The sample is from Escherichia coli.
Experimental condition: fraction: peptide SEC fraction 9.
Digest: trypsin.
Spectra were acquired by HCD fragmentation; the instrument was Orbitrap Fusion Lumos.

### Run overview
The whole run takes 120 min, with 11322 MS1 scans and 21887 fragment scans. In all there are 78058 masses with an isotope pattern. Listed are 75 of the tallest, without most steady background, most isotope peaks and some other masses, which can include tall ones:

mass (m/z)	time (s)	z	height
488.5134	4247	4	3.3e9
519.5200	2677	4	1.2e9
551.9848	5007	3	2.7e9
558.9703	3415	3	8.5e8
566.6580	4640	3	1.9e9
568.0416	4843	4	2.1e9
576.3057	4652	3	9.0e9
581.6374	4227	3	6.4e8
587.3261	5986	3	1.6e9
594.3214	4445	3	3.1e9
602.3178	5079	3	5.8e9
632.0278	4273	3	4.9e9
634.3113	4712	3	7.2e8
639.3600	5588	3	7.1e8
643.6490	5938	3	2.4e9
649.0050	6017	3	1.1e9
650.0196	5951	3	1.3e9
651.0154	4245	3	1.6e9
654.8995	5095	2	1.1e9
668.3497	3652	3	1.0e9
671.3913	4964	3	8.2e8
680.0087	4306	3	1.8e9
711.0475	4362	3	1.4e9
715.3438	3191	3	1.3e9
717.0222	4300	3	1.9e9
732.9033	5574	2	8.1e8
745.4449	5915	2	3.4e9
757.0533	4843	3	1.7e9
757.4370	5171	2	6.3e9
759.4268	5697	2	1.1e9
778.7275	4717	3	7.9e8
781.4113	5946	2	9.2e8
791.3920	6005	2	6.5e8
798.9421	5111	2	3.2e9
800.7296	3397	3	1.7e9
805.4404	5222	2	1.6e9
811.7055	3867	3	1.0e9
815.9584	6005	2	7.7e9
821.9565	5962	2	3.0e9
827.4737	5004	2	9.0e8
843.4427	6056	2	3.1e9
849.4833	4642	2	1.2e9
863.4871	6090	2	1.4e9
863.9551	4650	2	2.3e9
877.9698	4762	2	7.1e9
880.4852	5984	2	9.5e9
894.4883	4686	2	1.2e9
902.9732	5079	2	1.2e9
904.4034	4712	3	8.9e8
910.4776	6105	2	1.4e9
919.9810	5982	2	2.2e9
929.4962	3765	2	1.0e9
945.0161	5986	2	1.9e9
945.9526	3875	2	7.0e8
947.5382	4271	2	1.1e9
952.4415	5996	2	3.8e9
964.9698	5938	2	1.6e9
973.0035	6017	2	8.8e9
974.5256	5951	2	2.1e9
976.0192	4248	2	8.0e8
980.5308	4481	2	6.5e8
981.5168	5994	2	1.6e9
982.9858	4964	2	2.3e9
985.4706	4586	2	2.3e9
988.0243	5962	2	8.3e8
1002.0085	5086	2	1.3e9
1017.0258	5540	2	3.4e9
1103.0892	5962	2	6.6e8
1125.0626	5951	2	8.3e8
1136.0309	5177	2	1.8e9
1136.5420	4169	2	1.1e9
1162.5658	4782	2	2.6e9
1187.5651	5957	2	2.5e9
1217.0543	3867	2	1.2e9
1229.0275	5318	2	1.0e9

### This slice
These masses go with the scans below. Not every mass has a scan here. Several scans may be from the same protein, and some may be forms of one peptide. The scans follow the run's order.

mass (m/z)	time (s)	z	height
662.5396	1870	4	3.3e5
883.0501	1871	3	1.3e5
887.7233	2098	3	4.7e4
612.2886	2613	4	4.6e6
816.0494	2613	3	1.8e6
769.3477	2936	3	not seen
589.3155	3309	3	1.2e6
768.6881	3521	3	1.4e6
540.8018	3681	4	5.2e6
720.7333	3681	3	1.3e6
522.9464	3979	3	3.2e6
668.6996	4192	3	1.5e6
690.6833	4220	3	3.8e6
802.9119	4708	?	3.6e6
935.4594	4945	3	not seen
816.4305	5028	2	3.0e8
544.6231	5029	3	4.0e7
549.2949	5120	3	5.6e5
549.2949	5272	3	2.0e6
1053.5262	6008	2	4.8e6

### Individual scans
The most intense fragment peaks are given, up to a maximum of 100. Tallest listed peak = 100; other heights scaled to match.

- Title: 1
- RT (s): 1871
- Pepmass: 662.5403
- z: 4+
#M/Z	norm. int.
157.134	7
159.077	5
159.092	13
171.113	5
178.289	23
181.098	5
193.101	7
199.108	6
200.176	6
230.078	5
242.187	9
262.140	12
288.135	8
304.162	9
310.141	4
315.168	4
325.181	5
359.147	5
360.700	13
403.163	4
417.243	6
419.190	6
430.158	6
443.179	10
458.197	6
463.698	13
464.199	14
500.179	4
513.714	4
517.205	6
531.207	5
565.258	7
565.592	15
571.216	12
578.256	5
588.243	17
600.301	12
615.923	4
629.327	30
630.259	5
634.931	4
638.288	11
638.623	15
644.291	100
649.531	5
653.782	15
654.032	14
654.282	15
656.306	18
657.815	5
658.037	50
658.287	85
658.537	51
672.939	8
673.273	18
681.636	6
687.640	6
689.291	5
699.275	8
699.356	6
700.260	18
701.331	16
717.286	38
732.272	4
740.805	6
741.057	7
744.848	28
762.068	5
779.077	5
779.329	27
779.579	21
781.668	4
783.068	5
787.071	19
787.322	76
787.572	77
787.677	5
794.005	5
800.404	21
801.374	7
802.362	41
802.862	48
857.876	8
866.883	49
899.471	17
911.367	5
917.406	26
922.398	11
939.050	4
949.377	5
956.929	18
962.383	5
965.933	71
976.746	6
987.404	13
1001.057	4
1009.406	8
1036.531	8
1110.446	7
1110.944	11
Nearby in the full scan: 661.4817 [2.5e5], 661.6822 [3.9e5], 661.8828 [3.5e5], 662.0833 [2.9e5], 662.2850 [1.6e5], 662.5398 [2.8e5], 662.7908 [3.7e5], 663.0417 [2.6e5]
Ions assigned: imm W (159.09); PT-CO internal (171.11); PT-H2O internal (181.10); PT internal (199.11); DN internal (230.08); b2+ (288.14); b3+ (403.16); DNAE internal (430.16); PTED internal (443.18); b4-NH3+ (500.18); b4+ (517.21); b5-NH3+ (571.22); y15+++ (578.26); b5+ (588.24); y10++ (600.30); y17+++ (644.29); y11++ (657.82); parent-H2O++++ (658.04); parent-NH3++++ (658.29); parent-NH3++++ isotope (658.54); a6+ (689.29); b6-H2O+ (699.28); y6+ (699.36); b6-NH3+ (700.26); y12++ (701.33); b6+ (717.29); y13++ (744.85); y7+ (800.40); y14++ (802.36); y14++ isotope (802.86); y15-H2O++ (857.88); y15++ (866.88); y8+ (899.47); y16++ (917.41); y17-H2O++ (956.93); y17++ (965.93); y9+ (1036.53)
Best match: WTDNAEPTEDSSDYHVTTSQHAR (confidence 99%)
Source protein: Translation initiation factor IF-2 (infB, P0A706)

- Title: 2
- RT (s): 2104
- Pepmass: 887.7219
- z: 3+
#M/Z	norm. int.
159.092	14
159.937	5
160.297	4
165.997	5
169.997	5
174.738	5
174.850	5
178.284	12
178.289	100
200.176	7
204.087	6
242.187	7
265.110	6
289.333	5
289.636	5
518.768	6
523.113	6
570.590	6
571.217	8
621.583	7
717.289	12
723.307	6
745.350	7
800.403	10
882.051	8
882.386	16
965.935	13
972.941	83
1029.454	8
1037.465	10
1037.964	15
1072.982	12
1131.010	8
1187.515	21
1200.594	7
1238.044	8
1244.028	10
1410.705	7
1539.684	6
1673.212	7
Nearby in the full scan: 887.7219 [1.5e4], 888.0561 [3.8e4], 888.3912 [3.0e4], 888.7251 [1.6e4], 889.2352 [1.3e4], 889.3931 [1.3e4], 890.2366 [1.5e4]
Ions assigned: imm W (159.09); y9++ (518.77); b5-NH3+ (571.22); b6+ (717.29); y7+ (800.40); parent-NH3+++ (882.05); parent-NH3+++ isotope (882.39); y17++ (972.94); y18++ (1037.47); y18++ isotope (1037.96); y19++ (1072.98); y21++ (1187.52); y22++ (1238.04); b22++ (1244.03)
Best match: WTDNAEPTE(me)DSSDYHVTTSQHAR (confidence 20%); or WTDNAEPTEDSSD(me)YHVTTSQHAR (confidence 10%); or WTDNAEPTED(me)SSDYHVTTSQHAR (confidence 10%)
The fragments leave the site open.
Source protein: Translation initiation factor IF-2 (infB, P0A706), if the peptide is right

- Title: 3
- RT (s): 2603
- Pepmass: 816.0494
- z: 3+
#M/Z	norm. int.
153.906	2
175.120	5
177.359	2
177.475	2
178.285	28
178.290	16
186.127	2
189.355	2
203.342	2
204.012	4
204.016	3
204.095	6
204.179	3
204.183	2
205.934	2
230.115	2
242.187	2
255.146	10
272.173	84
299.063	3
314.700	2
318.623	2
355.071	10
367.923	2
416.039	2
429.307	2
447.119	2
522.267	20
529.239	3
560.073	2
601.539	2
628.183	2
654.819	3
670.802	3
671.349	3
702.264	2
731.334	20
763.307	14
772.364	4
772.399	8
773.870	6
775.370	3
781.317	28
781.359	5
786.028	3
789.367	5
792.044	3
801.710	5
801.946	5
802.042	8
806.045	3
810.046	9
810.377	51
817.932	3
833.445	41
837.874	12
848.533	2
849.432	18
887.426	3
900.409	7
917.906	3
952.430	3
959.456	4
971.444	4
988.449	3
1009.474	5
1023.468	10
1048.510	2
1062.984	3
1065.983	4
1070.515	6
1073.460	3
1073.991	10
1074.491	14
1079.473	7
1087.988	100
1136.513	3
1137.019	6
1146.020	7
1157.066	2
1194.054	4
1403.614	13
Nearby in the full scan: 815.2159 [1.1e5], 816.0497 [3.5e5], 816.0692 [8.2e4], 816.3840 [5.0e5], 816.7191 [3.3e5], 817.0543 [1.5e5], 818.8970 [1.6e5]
Ions assigned: y1+ (175.12); TGA internal (230.12); y2-NH3+ (255.15); y2+ (272.17); y10++ (522.27); b4+ (529.24); y7+ (671.35); y8+ (772.40); y15++ (773.87); parent-H2O+++ (810.05); parent-NH3+++ (810.38); b14++ (837.87); y9+ (887.43); b7+ (900.41); b17++ (952.43); y18++ (959.46); b8+ (971.44); b19++ (1023.47); b9+ (1070.52); b20-NH3++ (1079.47); b20++ (1087.99); b21++ (1136.51); b21++ isotope (1137.02); b12+ (1403.61)
Best match: RENELEEAVMSDRDTGAAAEPR (confidence 99%)
Source protein: Translation initiation factor IF-2 (infB, P0A706)

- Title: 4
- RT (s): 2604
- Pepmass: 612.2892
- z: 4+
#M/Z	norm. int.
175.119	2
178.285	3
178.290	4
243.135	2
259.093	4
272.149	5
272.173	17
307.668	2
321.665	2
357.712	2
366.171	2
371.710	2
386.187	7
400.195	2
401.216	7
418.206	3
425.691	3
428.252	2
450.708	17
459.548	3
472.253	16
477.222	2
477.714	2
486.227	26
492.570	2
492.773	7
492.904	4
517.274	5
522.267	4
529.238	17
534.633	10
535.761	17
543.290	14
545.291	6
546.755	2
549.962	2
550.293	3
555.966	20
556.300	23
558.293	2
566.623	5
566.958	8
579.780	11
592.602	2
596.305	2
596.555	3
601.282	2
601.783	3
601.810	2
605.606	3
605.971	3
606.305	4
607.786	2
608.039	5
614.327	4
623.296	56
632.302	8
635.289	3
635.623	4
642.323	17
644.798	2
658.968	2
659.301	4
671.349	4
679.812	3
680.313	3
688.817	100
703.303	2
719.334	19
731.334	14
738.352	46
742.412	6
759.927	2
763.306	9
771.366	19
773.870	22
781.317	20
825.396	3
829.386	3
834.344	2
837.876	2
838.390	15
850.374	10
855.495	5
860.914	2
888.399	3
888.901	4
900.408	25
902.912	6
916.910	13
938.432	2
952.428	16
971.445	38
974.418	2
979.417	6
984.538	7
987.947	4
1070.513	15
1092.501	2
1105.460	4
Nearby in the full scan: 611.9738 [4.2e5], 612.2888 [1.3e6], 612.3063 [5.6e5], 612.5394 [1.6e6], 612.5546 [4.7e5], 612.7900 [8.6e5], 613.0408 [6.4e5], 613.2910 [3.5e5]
Same neutral mass as scan 3, in a different charge state and at about the same time. The peaks in common include scan 3's b9+, b14++, b17++, y1+, y2+, y7+, y10++ and y15++.
Ions assigned: y1+ (175.12); EL internal (243.14); EE internal (259.09); y5++ (272.15); y2+ (272.17); y6++ (307.67); b5++ (321.67); b6++ (386.19); b3+ (400.20); y3+ (401.22); b7++ (450.71); y13+++ (459.55); y4+ (472.25); b8-H2O++ (477.22); b8-NH3++ (477.71); b8++ (486.23); y14+++ (492.57); y10++ (522.27); b4+ (529.24); b9++ (535.76); y5+ (543.29); y11++ (579.78); b15+++ (592.60); b10++ (601.28); b10++ isotope (601.78); parent-H2O++++ (607.79); parent-NH3++++ (608.04); y6+ (614.33); y12++ (623.30); b17+++ (635.29); b17+++ isotope (635.62); b5+ (642.32); b11++ (644.80); b18+++ (658.97); b18+++ isotope (659.30); y7+ (671.35); y13-H2O++ (679.81); y13-H2O++ isotope (680.31); y13++ (688.82); y14++ (738.35); b6+ (771.37); y15++ (773.87); y16-H2O++ (829.39); b14++ (837.88); y16++ (838.39); b15++ (888.40); b15++ isotope (888.90); b7+ (900.41); y17++ (902.91); b16++ (916.91); b17++ (952.43); b8+ (971.45); b18++ (987.95); b9+ (1070.51)
Best match: RENELEEAVMSDRDTGAAAEPR (confidence 99%)
Source protein: Translation initiation factor IF-2 (infB, P0A706)
Another precursor seems to contribute: LADKQSVLEMSDVNER (3+), giving y3+ (418.21); b4+ (428.25); y4+ (517.27); y5+ (632.30); y6+ (719.33); b7+ (742.41); y7+ (850.37); b8+ (855.50); y8+ (979.42); b9+ (984.54); y9+ (1092.50)

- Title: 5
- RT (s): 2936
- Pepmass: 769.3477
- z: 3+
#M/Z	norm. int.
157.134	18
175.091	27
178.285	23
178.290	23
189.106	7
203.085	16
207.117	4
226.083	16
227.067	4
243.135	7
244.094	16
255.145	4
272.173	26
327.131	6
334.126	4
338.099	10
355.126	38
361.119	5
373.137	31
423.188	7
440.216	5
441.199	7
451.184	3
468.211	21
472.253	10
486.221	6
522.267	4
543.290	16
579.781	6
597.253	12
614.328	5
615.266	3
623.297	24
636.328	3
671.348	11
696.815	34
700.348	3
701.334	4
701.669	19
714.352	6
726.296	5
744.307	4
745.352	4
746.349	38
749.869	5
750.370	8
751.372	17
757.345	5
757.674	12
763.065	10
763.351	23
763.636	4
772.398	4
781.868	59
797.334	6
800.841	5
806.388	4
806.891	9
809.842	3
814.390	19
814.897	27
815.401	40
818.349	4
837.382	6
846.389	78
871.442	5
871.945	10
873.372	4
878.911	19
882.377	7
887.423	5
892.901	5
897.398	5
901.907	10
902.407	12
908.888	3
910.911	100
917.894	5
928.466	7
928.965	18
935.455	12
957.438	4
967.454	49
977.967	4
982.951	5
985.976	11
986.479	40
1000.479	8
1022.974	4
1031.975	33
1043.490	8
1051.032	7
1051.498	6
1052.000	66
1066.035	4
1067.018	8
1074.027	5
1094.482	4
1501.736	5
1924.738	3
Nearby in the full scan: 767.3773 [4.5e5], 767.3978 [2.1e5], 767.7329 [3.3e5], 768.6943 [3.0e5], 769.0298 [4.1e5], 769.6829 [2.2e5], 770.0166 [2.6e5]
Compared with scan 3, this peptide measures about 140.11 Da lighter. Recurring here: that scan's y2+, y7+, y8+, y9+ and y10++. Moved by the same mass, divided by the ion's charge: scan 3's b17++ to 882.38 (b16++ here).
Ions assigned: b2-H2O+ (226.08); b2-NH3+ (227.07); EL internal (243.14); b2+ (244.09); y2-NH3+ (255.15); y2+ (272.17); b3-H2O+ (355.13); b3+ (373.14); b4-H2O+ (468.21); y4+ (472.25); b4+ (486.22); y10++ (522.27); y5+ (543.29); y11++ (579.78); b5-H2O+ (597.25); y6+ (614.33); b5+ (615.27); y12++ (623.30); y7+ (671.35); y13++ (696.82); y14-CH4SO++ (714.35); b6-H2O+ (726.30); b6+ (744.31); y14++ (746.35); y15-CH4SO++ (749.87); y15-CH4SO++ isotope (750.37); parent-H2O+++ (763.35); y8+ (772.40); y15++ (781.87); b7-H2O+ (797.33); y16-CH4SO++ (814.39); y16-CH4SO++ isotope (814.90); y16-CH4SO++ 2nd isotope (815.40); b14++ (818.35); y16-H2O++ (837.38); y16++ (846.39); b16-H2O++ (873.37); y17-CH4SO++ (878.91); b16++ (882.38); y9+ (887.42); y17-H2O++ (901.91); y17-H2O++ isotope (902.41); b17-H2O++ (908.89); y17++ (910.91); b17++ (917.89); y18-CH4SO++ (935.46); y18++ (967.45); y19-H2O++ (1022.97); y19++ (1031.98)
Best match: ENELEEAVM(ox)SDRDTGAAAEPR (confidence 99%)
Source protein: Translation initiation factor IF-2 (infB, P0A706)

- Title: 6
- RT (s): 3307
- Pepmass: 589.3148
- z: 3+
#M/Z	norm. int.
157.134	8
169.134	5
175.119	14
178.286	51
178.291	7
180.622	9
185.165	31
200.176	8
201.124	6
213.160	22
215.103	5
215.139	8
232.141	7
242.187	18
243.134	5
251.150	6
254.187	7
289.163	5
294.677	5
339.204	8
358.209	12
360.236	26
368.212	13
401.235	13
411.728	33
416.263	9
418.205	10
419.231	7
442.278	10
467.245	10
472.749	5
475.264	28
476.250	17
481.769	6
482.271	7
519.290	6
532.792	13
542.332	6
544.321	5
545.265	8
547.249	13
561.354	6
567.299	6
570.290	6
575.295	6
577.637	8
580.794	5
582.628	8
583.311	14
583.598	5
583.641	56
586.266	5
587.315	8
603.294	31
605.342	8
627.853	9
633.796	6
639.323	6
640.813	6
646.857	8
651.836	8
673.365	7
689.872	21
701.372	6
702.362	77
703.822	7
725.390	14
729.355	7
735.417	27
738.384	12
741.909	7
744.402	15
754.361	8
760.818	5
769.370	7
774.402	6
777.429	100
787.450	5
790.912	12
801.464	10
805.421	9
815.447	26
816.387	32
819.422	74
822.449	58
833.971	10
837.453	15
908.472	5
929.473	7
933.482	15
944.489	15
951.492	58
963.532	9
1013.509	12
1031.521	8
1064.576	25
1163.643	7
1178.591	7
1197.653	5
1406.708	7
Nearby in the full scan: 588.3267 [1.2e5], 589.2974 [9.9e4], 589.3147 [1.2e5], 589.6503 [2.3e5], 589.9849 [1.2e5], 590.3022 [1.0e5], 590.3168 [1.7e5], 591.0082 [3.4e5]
Ions assigned: y1+ (175.12); y3++ (180.62); VI-CO internal (185.17); VI internal (213.16); IE-CO internal (215.14); y2+ (232.14); IE internal (243.13); y5++ (294.68); y3+ (360.24); y6++ (368.21); y7++ (411.73); y8-H2O++ (467.25); b10++ (472.75); y4+ (475.26); y8++ (476.25); y9++ (532.79); a7+ (575.30); b12-H2O++ (580.79); parent-H2O+++ (583.31); parent-NH3+++ (583.64); b7-NH3+ (586.27); b7+ (603.29); y13++ (689.87); b8+ (702.36); y14++ (725.39); y6+ (735.42); a9+ (787.45); y15++ (790.91); y7-NH3+ (805.42); b9+ (815.45); y16++ (819.42); y7+ (822.45); y8-H2O+ (933.48); b10+ (944.49); y8+ (951.49); b11-H2O+ (1013.51); b11+ (1031.52); y9+ (1064.58); y10+ (1163.64); b12+ (1178.59); b14+ (1406.71)
Best match: KGMASGAVIESFLDKGR (confidence 99%)
Source protein: Translation initiation factor IF-2 (infB, P0A706)

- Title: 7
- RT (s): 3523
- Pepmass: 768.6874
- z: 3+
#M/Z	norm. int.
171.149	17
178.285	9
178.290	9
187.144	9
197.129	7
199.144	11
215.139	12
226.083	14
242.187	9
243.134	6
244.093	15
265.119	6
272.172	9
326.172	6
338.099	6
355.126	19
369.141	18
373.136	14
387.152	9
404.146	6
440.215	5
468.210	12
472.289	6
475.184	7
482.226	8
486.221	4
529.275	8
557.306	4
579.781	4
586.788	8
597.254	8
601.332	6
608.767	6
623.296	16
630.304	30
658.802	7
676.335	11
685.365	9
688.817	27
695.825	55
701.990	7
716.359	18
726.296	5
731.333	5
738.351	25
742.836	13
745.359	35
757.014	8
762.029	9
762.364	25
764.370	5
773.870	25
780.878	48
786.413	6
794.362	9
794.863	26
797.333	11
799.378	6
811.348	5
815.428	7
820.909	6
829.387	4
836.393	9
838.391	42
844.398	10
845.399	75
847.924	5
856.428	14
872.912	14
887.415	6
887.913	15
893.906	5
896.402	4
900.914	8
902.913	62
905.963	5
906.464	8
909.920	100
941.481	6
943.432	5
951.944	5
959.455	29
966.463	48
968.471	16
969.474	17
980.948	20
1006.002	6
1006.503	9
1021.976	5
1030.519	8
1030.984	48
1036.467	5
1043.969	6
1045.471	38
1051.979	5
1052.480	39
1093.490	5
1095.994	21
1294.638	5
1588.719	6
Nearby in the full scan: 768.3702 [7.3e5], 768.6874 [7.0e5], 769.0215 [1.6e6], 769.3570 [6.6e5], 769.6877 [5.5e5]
Relative to scan 5, this peptide measures about 1.98 Da lighter. Recurring here: scan 5's b2+, b3+, b4+ and y2+. Shifted by that mass, divided by the ion's charge: that scan's y13++ to 695.83, y14++ to 745.36, y15++ to 780.88, y16++ to 845.40, y17++ to 909.92.
Ions assigned: EL-CO internal (215.14); b2-H2O+ (226.08); EL internal (243.13); b2+ (244.09); y2+ (272.17); b3-H2O+ (355.13); b3+ (373.14); b4-H2O+ (468.21); b4+ (486.22); y10++ (529.28); y5+ (557.31); y11++ (586.79); b5-H2O+ (597.25); y12++ (630.30); y7+ (685.37); y13++ (695.83); b6-H2O+ (726.30); y14++ (745.36); y15++ (780.88); y8+ (786.41); b7-H2O+ (797.33); y16-H2O++ (836.39); y16++ (845.40); b8-H2O+ (896.40); y17-H2O++ (900.91); y17++ (909.92); y18++ (966.46); y19-H2O++ (1021.98); y19++ (1030.98)
Best match: ENELEEAVMSDRDTGAAAE(me)PR (confidence 85%)
Source protein: Translation initiation factor IF-2 (infB, P0A706)

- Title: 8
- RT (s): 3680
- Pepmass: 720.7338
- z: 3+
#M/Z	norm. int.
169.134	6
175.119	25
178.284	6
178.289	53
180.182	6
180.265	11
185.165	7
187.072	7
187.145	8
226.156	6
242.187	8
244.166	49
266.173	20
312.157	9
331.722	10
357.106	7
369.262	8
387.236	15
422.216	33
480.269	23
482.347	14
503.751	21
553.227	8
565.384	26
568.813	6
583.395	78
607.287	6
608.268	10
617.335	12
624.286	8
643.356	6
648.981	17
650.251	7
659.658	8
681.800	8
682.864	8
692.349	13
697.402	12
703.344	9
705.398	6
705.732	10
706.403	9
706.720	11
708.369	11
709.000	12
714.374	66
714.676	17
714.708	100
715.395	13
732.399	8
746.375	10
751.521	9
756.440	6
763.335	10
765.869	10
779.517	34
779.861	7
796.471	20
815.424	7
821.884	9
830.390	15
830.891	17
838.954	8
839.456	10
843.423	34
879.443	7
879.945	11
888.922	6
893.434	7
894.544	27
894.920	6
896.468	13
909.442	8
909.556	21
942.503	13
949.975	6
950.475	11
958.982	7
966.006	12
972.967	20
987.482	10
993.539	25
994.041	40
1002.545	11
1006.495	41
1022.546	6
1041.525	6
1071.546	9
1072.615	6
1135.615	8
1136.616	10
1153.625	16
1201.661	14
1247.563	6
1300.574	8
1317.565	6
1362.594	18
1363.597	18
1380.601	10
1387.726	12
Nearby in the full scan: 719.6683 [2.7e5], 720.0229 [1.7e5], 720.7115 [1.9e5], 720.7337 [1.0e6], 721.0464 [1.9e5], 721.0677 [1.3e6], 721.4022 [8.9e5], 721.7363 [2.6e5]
Ions assigned: y1+ (175.12); a2+ (185.17); y4++ (266.17); b3+ (369.26); y6++ (387.24); y8++ (480.27); y5-NH3+ (643.36); y11++ (682.86); b6+ (697.40); y12++ (732.40); y6-NH3+ (756.44); b7+ (796.47); b14++ (815.42); y14++ (838.95); y14++ isotope (839.46); y15++ (896.47); b8+ (909.56); y8-NH3+ (942.50); y16-NH3++ (966.01); b17++ (993.54); b17++ isotope (994.04); y17-NH3++ (1022.55); y9-NH3+ (1071.55); b9+ (1072.62); b10+ (1201.66); b12+ (1387.73)
Best match: VLRDNVVIYEGELESLRR (confidence 99%)
Source protein: Translation initiation factor IF-2 (infB, P0A706)

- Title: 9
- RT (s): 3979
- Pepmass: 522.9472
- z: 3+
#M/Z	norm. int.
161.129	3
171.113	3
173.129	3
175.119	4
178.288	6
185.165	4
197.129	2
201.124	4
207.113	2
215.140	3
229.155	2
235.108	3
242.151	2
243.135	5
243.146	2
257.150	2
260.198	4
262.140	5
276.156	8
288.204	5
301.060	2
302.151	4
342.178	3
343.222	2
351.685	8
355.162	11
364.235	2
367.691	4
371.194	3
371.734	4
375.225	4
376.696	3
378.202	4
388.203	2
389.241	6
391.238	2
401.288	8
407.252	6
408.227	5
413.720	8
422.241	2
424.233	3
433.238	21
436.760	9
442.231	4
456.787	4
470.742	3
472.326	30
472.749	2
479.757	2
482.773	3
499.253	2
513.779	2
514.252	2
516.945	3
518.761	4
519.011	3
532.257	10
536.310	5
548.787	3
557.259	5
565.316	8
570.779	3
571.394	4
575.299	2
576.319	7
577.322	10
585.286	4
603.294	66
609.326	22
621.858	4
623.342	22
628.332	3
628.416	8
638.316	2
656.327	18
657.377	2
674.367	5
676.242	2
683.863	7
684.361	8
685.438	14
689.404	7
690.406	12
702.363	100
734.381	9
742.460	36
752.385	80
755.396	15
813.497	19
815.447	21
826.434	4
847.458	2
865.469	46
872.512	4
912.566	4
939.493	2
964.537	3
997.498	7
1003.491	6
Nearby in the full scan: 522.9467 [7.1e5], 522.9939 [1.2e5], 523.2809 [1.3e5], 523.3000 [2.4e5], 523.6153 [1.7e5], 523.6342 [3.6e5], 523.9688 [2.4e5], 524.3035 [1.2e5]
Ions assigned: -
Best match: none found

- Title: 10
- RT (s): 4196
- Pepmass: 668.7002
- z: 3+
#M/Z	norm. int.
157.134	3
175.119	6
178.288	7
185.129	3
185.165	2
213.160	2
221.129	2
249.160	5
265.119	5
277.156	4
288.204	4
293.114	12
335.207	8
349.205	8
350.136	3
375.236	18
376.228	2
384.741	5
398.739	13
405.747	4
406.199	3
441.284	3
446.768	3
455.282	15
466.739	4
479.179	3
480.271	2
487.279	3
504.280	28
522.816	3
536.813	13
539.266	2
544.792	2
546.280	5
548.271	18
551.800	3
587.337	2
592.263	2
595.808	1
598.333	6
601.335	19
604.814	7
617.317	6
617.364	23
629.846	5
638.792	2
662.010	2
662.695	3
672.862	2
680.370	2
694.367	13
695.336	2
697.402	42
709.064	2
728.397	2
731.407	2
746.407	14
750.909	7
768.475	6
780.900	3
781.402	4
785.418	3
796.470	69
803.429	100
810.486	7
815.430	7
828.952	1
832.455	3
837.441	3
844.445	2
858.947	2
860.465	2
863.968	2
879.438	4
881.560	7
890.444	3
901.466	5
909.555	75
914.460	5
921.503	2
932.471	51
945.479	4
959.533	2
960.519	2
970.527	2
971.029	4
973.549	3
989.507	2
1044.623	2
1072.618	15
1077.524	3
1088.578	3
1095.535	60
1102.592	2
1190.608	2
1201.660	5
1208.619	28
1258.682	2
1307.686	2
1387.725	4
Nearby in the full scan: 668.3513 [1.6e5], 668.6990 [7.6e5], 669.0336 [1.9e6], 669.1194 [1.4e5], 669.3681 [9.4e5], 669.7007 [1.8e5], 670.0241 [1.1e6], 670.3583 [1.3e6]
Against scan 8, this peptide measures about 156.10 Da lighter. The peaks in common include scan 8's b6+, b7+, b8+, b9+, b10+, b12+, b14++ and y1+. Shifted by that mass, divided by the ion's charge: that scan's b3+ to 213.16 (b2+ here), y11++ to 604.81 (y10++ here).
Ions assigned: y1+ (175.12); a2+ (185.17); b2+ (213.16); IY-CO internal (249.16); YE-CO internal (265.12); IY internal (277.16); y2+ (288.20); YE internal (293.11); b6++ (349.21); YEG internal (350.14); y3+ (375.24); VIY internal (376.23); b7++ (398.74); IYE internal (406.20); b8-NH3++ (446.77); b8++ (455.28); y8++ (466.74); YEGE internal (479.18); y4+ (504.28); b9++ (536.81); y9-H2O++ (539.27); y9++ (548.27); y10-H2O++ (595.81); b5+ (598.33); b10++ (601.34); y10++ (604.81); y5+ (617.36); b11++ (629.85); parent-H2O+++ (662.70); b6-NH3+ (680.37); b12++ (694.37); b6+ (697.40); y6-H2O+ (728.40); y6+ (746.41); b13++ (750.91); a7+ (768.48); y7-H2O+ (785.42); b7+ (796.47); y7+ (803.43); b14++ (815.43); b15++ (858.95); a8+ (881.56); b8+ (909.56); y8-H2O+ (914.46); y8+ (932.47); a9+ (1044.62); b9+ (1072.62); y9-H2O+ (1077.52); y9+ (1095.54); y10-H2O+ (1190.61); b10+ (1201.66); y10+ (1208.62); b11+ (1258.68); y11+ (1307.69); b12+ (1387.73)
Best match: VLRDNVVIYEGELESLR (confidence 99%)
Source protein: Translation initiation factor IF-2 (infB, P0A706)

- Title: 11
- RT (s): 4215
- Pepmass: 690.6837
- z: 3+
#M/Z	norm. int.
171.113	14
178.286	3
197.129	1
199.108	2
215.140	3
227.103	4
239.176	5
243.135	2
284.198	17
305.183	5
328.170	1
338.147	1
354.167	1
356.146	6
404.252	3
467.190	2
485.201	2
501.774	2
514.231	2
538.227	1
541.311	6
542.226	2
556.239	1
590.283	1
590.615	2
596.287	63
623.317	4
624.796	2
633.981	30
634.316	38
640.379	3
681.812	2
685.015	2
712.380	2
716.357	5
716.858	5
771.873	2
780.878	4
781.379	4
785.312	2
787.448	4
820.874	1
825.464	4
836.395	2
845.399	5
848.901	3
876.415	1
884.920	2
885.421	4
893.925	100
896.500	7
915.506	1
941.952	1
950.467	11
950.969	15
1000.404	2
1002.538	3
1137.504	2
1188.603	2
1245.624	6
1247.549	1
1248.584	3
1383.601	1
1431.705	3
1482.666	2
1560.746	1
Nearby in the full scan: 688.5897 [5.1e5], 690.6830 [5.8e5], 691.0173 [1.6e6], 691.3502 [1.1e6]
Ions assigned: b2+ (171.11); PE-CO internal (199.11); PE internal (227.10); b3+ (284.20); y3+ (305.18); PEE internal (356.15); y4+ (404.25); y9++ (501.77); y5+ (541.31); PEEW internal (542.23); y16+++ (596.29); y12++ (623.32); y17+++ (633.98); y17+++ isotope (634.32); y6+ (640.38); y13++ (716.36); y13++ isotope (716.86); y14-H2O++ (771.87); y14++ (780.88); y14++ isotope (781.38); y7+ (787.45); y15-H2O++ (836.40); y15++ (845.40); y16-H2O++ (884.92); y16++ (893.93); y8+ (915.51); y17-NH3++ (941.95); y17++ (950.47); y17++ isotope (950.97); y9+ (1002.54); y11+ (1188.60); y12+ (1245.62); y13+ (1431.71); y14+ (1560.75)
Best match: GILPEEWGGESQFVHVSAK (confidence 99%)
Source protein: Translation initiation factor IF-2 (infB, P0A706)

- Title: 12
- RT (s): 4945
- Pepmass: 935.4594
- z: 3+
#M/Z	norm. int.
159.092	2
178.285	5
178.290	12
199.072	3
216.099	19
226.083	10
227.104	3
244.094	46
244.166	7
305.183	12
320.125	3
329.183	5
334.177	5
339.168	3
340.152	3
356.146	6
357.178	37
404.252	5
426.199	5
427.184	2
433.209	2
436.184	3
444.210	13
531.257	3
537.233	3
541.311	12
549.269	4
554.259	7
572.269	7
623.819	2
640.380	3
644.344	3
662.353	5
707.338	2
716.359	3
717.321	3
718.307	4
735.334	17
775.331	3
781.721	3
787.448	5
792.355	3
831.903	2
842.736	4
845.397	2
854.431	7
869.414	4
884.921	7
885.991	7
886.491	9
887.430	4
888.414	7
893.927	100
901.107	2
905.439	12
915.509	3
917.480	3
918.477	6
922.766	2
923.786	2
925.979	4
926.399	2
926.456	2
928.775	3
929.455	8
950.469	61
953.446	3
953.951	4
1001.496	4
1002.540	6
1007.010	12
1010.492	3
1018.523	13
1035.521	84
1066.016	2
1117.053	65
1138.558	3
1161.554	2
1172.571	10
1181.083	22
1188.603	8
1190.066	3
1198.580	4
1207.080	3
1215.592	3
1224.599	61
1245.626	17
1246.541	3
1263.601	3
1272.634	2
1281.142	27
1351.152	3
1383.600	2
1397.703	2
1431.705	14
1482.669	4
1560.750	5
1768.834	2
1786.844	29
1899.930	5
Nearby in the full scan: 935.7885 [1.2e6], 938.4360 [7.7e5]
Compared with scan 11, the neutral mass is about 734.33 Da heavier. Recurring here: that scan's y11+, y12+, y13+, y13++, y14+, y15++, y16++ and y17++. Shifted by that mass: that scan's b2+ to 905.44 (b8+ here), b3+ to 1018.52 (b9+ here).
Ions assigned: imm W (159.09); a2+ (216.10); b2-H2O+ (226.08); PE internal (227.10); b2+ (244.09); y3+ (305.18); a3+ (329.18); YGI internal (334.18); b3-H2O+ (339.17); b3-NH3+ (340.15); PEE internal (356.15); b3+ (357.18); y4+ (404.25); b4-H2O+ (426.20); b4-NH3+ (427.18); SQYG internal (436.18); b4+ (444.21); y5+ (541.31); b5-H2O+ (554.26); b5+ (572.27); y6+ (640.38); a6+ (707.34); y13++ (716.36); b6-H2O+ (717.32); b6-NH3+ (718.31); b6+ (735.33); b7-NH3+ (775.33); y7+ (787.45); b7+ (792.36); y15++ (845.40); y23+++ (854.43); y16-H2O++ (884.92); b8-H2O+ (887.43); b8-NH3+ (888.41); y16++ (893.93); b8+ (905.44); y8+ (915.51); parent-H2O+++ (929.46); y17++ (950.47); b9-NH3+ (1001.50); y9+ (1002.54); y18++ (1007.01); b9+ (1018.52); y19++ (1035.52); y20++ (1117.05); y21-NH3++ (1172.57); y21++ (1181.08); y11+ (1188.60); y22-H2O++ (1215.59); y22++ (1224.60); y12+ (1245.63); y23-NH3++ (1272.63); y23++ (1281.14); y13+ (1431.71); y14+ (1560.75); y16-H2O+ (1768.83); y16+ (1786.84); y17+ (1899.93)
Best match: NELSQYGILPEEWGGESQFVHVSAK (confidence 99%)
Source protein: Translation initiation factor IF-2 (infB, P0A706)

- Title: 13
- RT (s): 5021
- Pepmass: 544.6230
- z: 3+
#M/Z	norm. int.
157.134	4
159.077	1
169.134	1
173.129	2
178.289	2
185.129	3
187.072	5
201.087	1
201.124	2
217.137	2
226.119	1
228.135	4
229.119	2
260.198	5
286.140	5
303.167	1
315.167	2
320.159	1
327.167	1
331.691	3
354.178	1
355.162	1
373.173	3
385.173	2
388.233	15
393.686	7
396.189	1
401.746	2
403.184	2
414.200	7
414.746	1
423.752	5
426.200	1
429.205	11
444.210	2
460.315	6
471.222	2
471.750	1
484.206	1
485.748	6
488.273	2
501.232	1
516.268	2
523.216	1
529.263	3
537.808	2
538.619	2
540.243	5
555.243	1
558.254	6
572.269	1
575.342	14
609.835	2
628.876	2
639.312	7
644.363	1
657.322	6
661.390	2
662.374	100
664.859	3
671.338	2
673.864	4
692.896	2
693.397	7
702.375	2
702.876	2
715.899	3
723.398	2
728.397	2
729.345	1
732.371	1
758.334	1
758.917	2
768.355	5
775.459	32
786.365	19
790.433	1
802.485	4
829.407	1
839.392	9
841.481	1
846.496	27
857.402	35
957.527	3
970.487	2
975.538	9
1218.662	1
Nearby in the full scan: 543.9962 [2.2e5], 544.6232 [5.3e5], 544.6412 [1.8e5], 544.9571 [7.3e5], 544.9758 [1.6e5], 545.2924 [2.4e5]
Ions assigned: AI-CO internal (157.13); a2+ (159.08); IS-CO internal (173.13); AI internal (185.13); b2+ (187.07); EA internal (201.09); IS internal (201.12); VQ internal (228.14); VE internal (229.12); y2+ (260.20); b3+ (286.14); y6++ (331.69); GSVE internal (373.17); y7++ (388.23); b4-H2O+ (396.19); ISDS internal (403.18); b4+ (414.20); y8-H2O++ (414.75); y8++ (423.75); y4+ (460.32); b5+ (471.22); y9++ (488.27); y10++ (537.81); parent-H2O+++ (538.62); b6-H2O+ (540.24); b6+ (558.25); y5+ (575.34); y12++ (609.84); b7-H2O+ (639.31); y6-H2O+ (644.36); b7+ (657.32); y6+ (662.37); y13-H2O++ (664.86); y13++ (673.86); y14++ (723.40); b8-H2O+ (768.36); y7+ (775.46); b8+ (786.37); a9+ (829.41); b9-H2O+ (839.39); y8+ (846.50); b9+ (857.40); y9-H2O+ (957.53); b10+ (970.49); y9+ (975.54); y12+ (1218.66)
Best match: ADVQGSVEAISDSLLK (confidence 99%)
Source protein: Translation initiation factor IF-2 (infB, P0A706)

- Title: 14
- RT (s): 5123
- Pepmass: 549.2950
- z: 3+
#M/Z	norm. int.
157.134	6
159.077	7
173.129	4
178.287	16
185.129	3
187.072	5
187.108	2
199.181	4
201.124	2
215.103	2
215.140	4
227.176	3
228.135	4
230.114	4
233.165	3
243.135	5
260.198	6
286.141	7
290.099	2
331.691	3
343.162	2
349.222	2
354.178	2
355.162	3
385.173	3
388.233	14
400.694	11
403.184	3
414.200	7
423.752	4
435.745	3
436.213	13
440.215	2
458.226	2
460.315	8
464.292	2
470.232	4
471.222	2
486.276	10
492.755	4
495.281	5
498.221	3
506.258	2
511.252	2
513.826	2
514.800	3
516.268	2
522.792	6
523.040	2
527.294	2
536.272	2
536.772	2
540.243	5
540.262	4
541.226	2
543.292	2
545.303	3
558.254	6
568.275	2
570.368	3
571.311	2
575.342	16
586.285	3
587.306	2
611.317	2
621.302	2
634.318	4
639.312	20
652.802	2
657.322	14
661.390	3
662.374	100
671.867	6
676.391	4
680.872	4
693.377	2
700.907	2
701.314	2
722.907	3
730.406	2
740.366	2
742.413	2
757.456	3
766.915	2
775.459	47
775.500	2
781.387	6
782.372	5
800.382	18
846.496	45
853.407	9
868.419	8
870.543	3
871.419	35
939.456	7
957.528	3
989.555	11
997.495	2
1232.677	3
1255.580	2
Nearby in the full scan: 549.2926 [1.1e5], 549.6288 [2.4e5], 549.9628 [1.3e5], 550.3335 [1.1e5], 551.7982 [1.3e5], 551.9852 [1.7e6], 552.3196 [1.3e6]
Relative to scan 13, this peptide measures about 14.02 Da heavier. Recurring here: that scan's y4+, y5+, y6+, y6++, y7+, y7++, y8+ and y8++. Shifted by that mass, divided by the ion's charge: that scan's b8+ to 800.38, b9+ to 871.42, y9+ to 989.56, y9++ to 495.28, y12+ to 1232.68.
Ions assigned: AI-CO internal (157.13); a2+ (159.08); IS-CO internal (173.13); AI internal (185.13); b2+ (187.07); SV internal (187.11); LL-CO internal (199.18); IS internal (201.12); DV internal (215.10); VE(me)-CO internal (215.14); LL internal (227.18); VQ internal (228.14); VE(me) internal (243.14); y2+ (260.20); b3+ (286.14); SDS internal (290.10); y6++ (331.69); DVQ internal (343.16); y7++ (388.23); ISDS internal (403.18); b4+ (414.20); y8++ (423.75); y4+ (460.32); b5+ (471.22); y9-H2O++ (486.28); y9++ (495.28); b6-H2O+ (540.24); b6-NH3+ (541.23); parent-H2O+++ (543.29); b6+ (558.25); y5+ (575.34); b7-H2O+ (639.31); b7+ (657.32); y6+ (662.37); y13-H2O++ (671.87); y13++ (680.87); y14++ (730.41); y7+ (775.46); b8-H2O+ (782.37); b8+ (800.38); y8+ (846.50); b9-H2O+ (853.41); b9+ (871.42); y9+ (989.56); y12+ (1232.68); b13-H2O+ (1255.58)
Best match: ADVQGSVE(me)AISDSLLK (confidence 90%)
Source protein: Translation initiation factor IF-2 (infB, P0A706)

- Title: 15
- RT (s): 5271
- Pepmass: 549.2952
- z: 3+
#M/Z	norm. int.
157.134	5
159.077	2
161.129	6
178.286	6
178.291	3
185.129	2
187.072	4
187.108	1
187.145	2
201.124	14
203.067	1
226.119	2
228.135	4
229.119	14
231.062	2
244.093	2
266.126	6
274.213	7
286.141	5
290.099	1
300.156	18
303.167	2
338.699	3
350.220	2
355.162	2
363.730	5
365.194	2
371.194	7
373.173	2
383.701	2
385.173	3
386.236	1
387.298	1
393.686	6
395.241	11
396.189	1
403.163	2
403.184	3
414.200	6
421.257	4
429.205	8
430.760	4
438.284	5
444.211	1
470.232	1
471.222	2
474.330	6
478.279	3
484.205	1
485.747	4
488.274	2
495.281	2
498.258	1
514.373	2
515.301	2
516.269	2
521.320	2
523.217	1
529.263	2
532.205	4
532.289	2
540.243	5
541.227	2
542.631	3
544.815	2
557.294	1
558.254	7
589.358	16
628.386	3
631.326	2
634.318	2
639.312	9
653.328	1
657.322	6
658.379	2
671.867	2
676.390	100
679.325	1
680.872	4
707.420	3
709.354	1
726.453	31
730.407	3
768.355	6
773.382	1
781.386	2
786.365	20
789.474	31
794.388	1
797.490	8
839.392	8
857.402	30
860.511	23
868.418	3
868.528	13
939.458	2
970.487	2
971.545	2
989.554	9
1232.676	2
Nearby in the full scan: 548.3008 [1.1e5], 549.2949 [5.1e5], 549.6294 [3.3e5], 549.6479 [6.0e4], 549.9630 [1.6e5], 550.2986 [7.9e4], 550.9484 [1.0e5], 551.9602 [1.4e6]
Ions assigned: -
Best match: none found

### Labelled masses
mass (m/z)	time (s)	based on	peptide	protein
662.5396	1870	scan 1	WTDNAEPTEDSSDYHVTTSQHAR	infB
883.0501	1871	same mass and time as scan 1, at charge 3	WTDNAEPTEDSSDYHVTTSQHAR	infB
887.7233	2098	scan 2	WTDNAEPTE(me)DSSDYHVTTSQHAR (only a guess)	infB, if the peptide is right
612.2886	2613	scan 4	RENELEEAVMSDRDTGAAAEPR	infB
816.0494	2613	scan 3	RENELEEAVMSDRDTGAAAEPR	infB
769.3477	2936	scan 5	ENELEEAVM(ox)SDRDTGAAAEPR	infB
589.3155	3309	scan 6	KGMASGAVIESFLDKGR	infB
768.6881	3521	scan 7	ENELEEAVMSDRDTGAAAE(me)PR	infB
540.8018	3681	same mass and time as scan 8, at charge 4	VLRDNVVIYEGELESLRR	infB
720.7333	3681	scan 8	VLRDNVVIYEGELESLRR	infB
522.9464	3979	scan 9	unknown	-
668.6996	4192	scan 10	VLRDNVVIYEGELESLR	infB
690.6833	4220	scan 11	GILPEEWGGESQFVHVSAK	infB
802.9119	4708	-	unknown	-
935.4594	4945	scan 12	NELSQYGILPEEWGGESQFVHVSAK	infB
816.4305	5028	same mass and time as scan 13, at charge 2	ADVQGSVEAISDSLLK	infB
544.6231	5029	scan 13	ADVQGSVEAISDSLLK	infB
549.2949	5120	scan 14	ADVQGSVE(me)AISDSLLK	infB
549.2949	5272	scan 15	unknown	-
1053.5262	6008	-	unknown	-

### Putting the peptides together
- Scans 1, 3, 4, 5, 6, 7, 8, 10, 11, 12, 13 and 14: 9 peptides of Translation initiation factor IF-2 (infB, P0A706). These scans cover residues 215-237, 369-390, 512-536, 562-578, 695-710 and 830-847 of its 890 residues. Scan 2 may belong here too.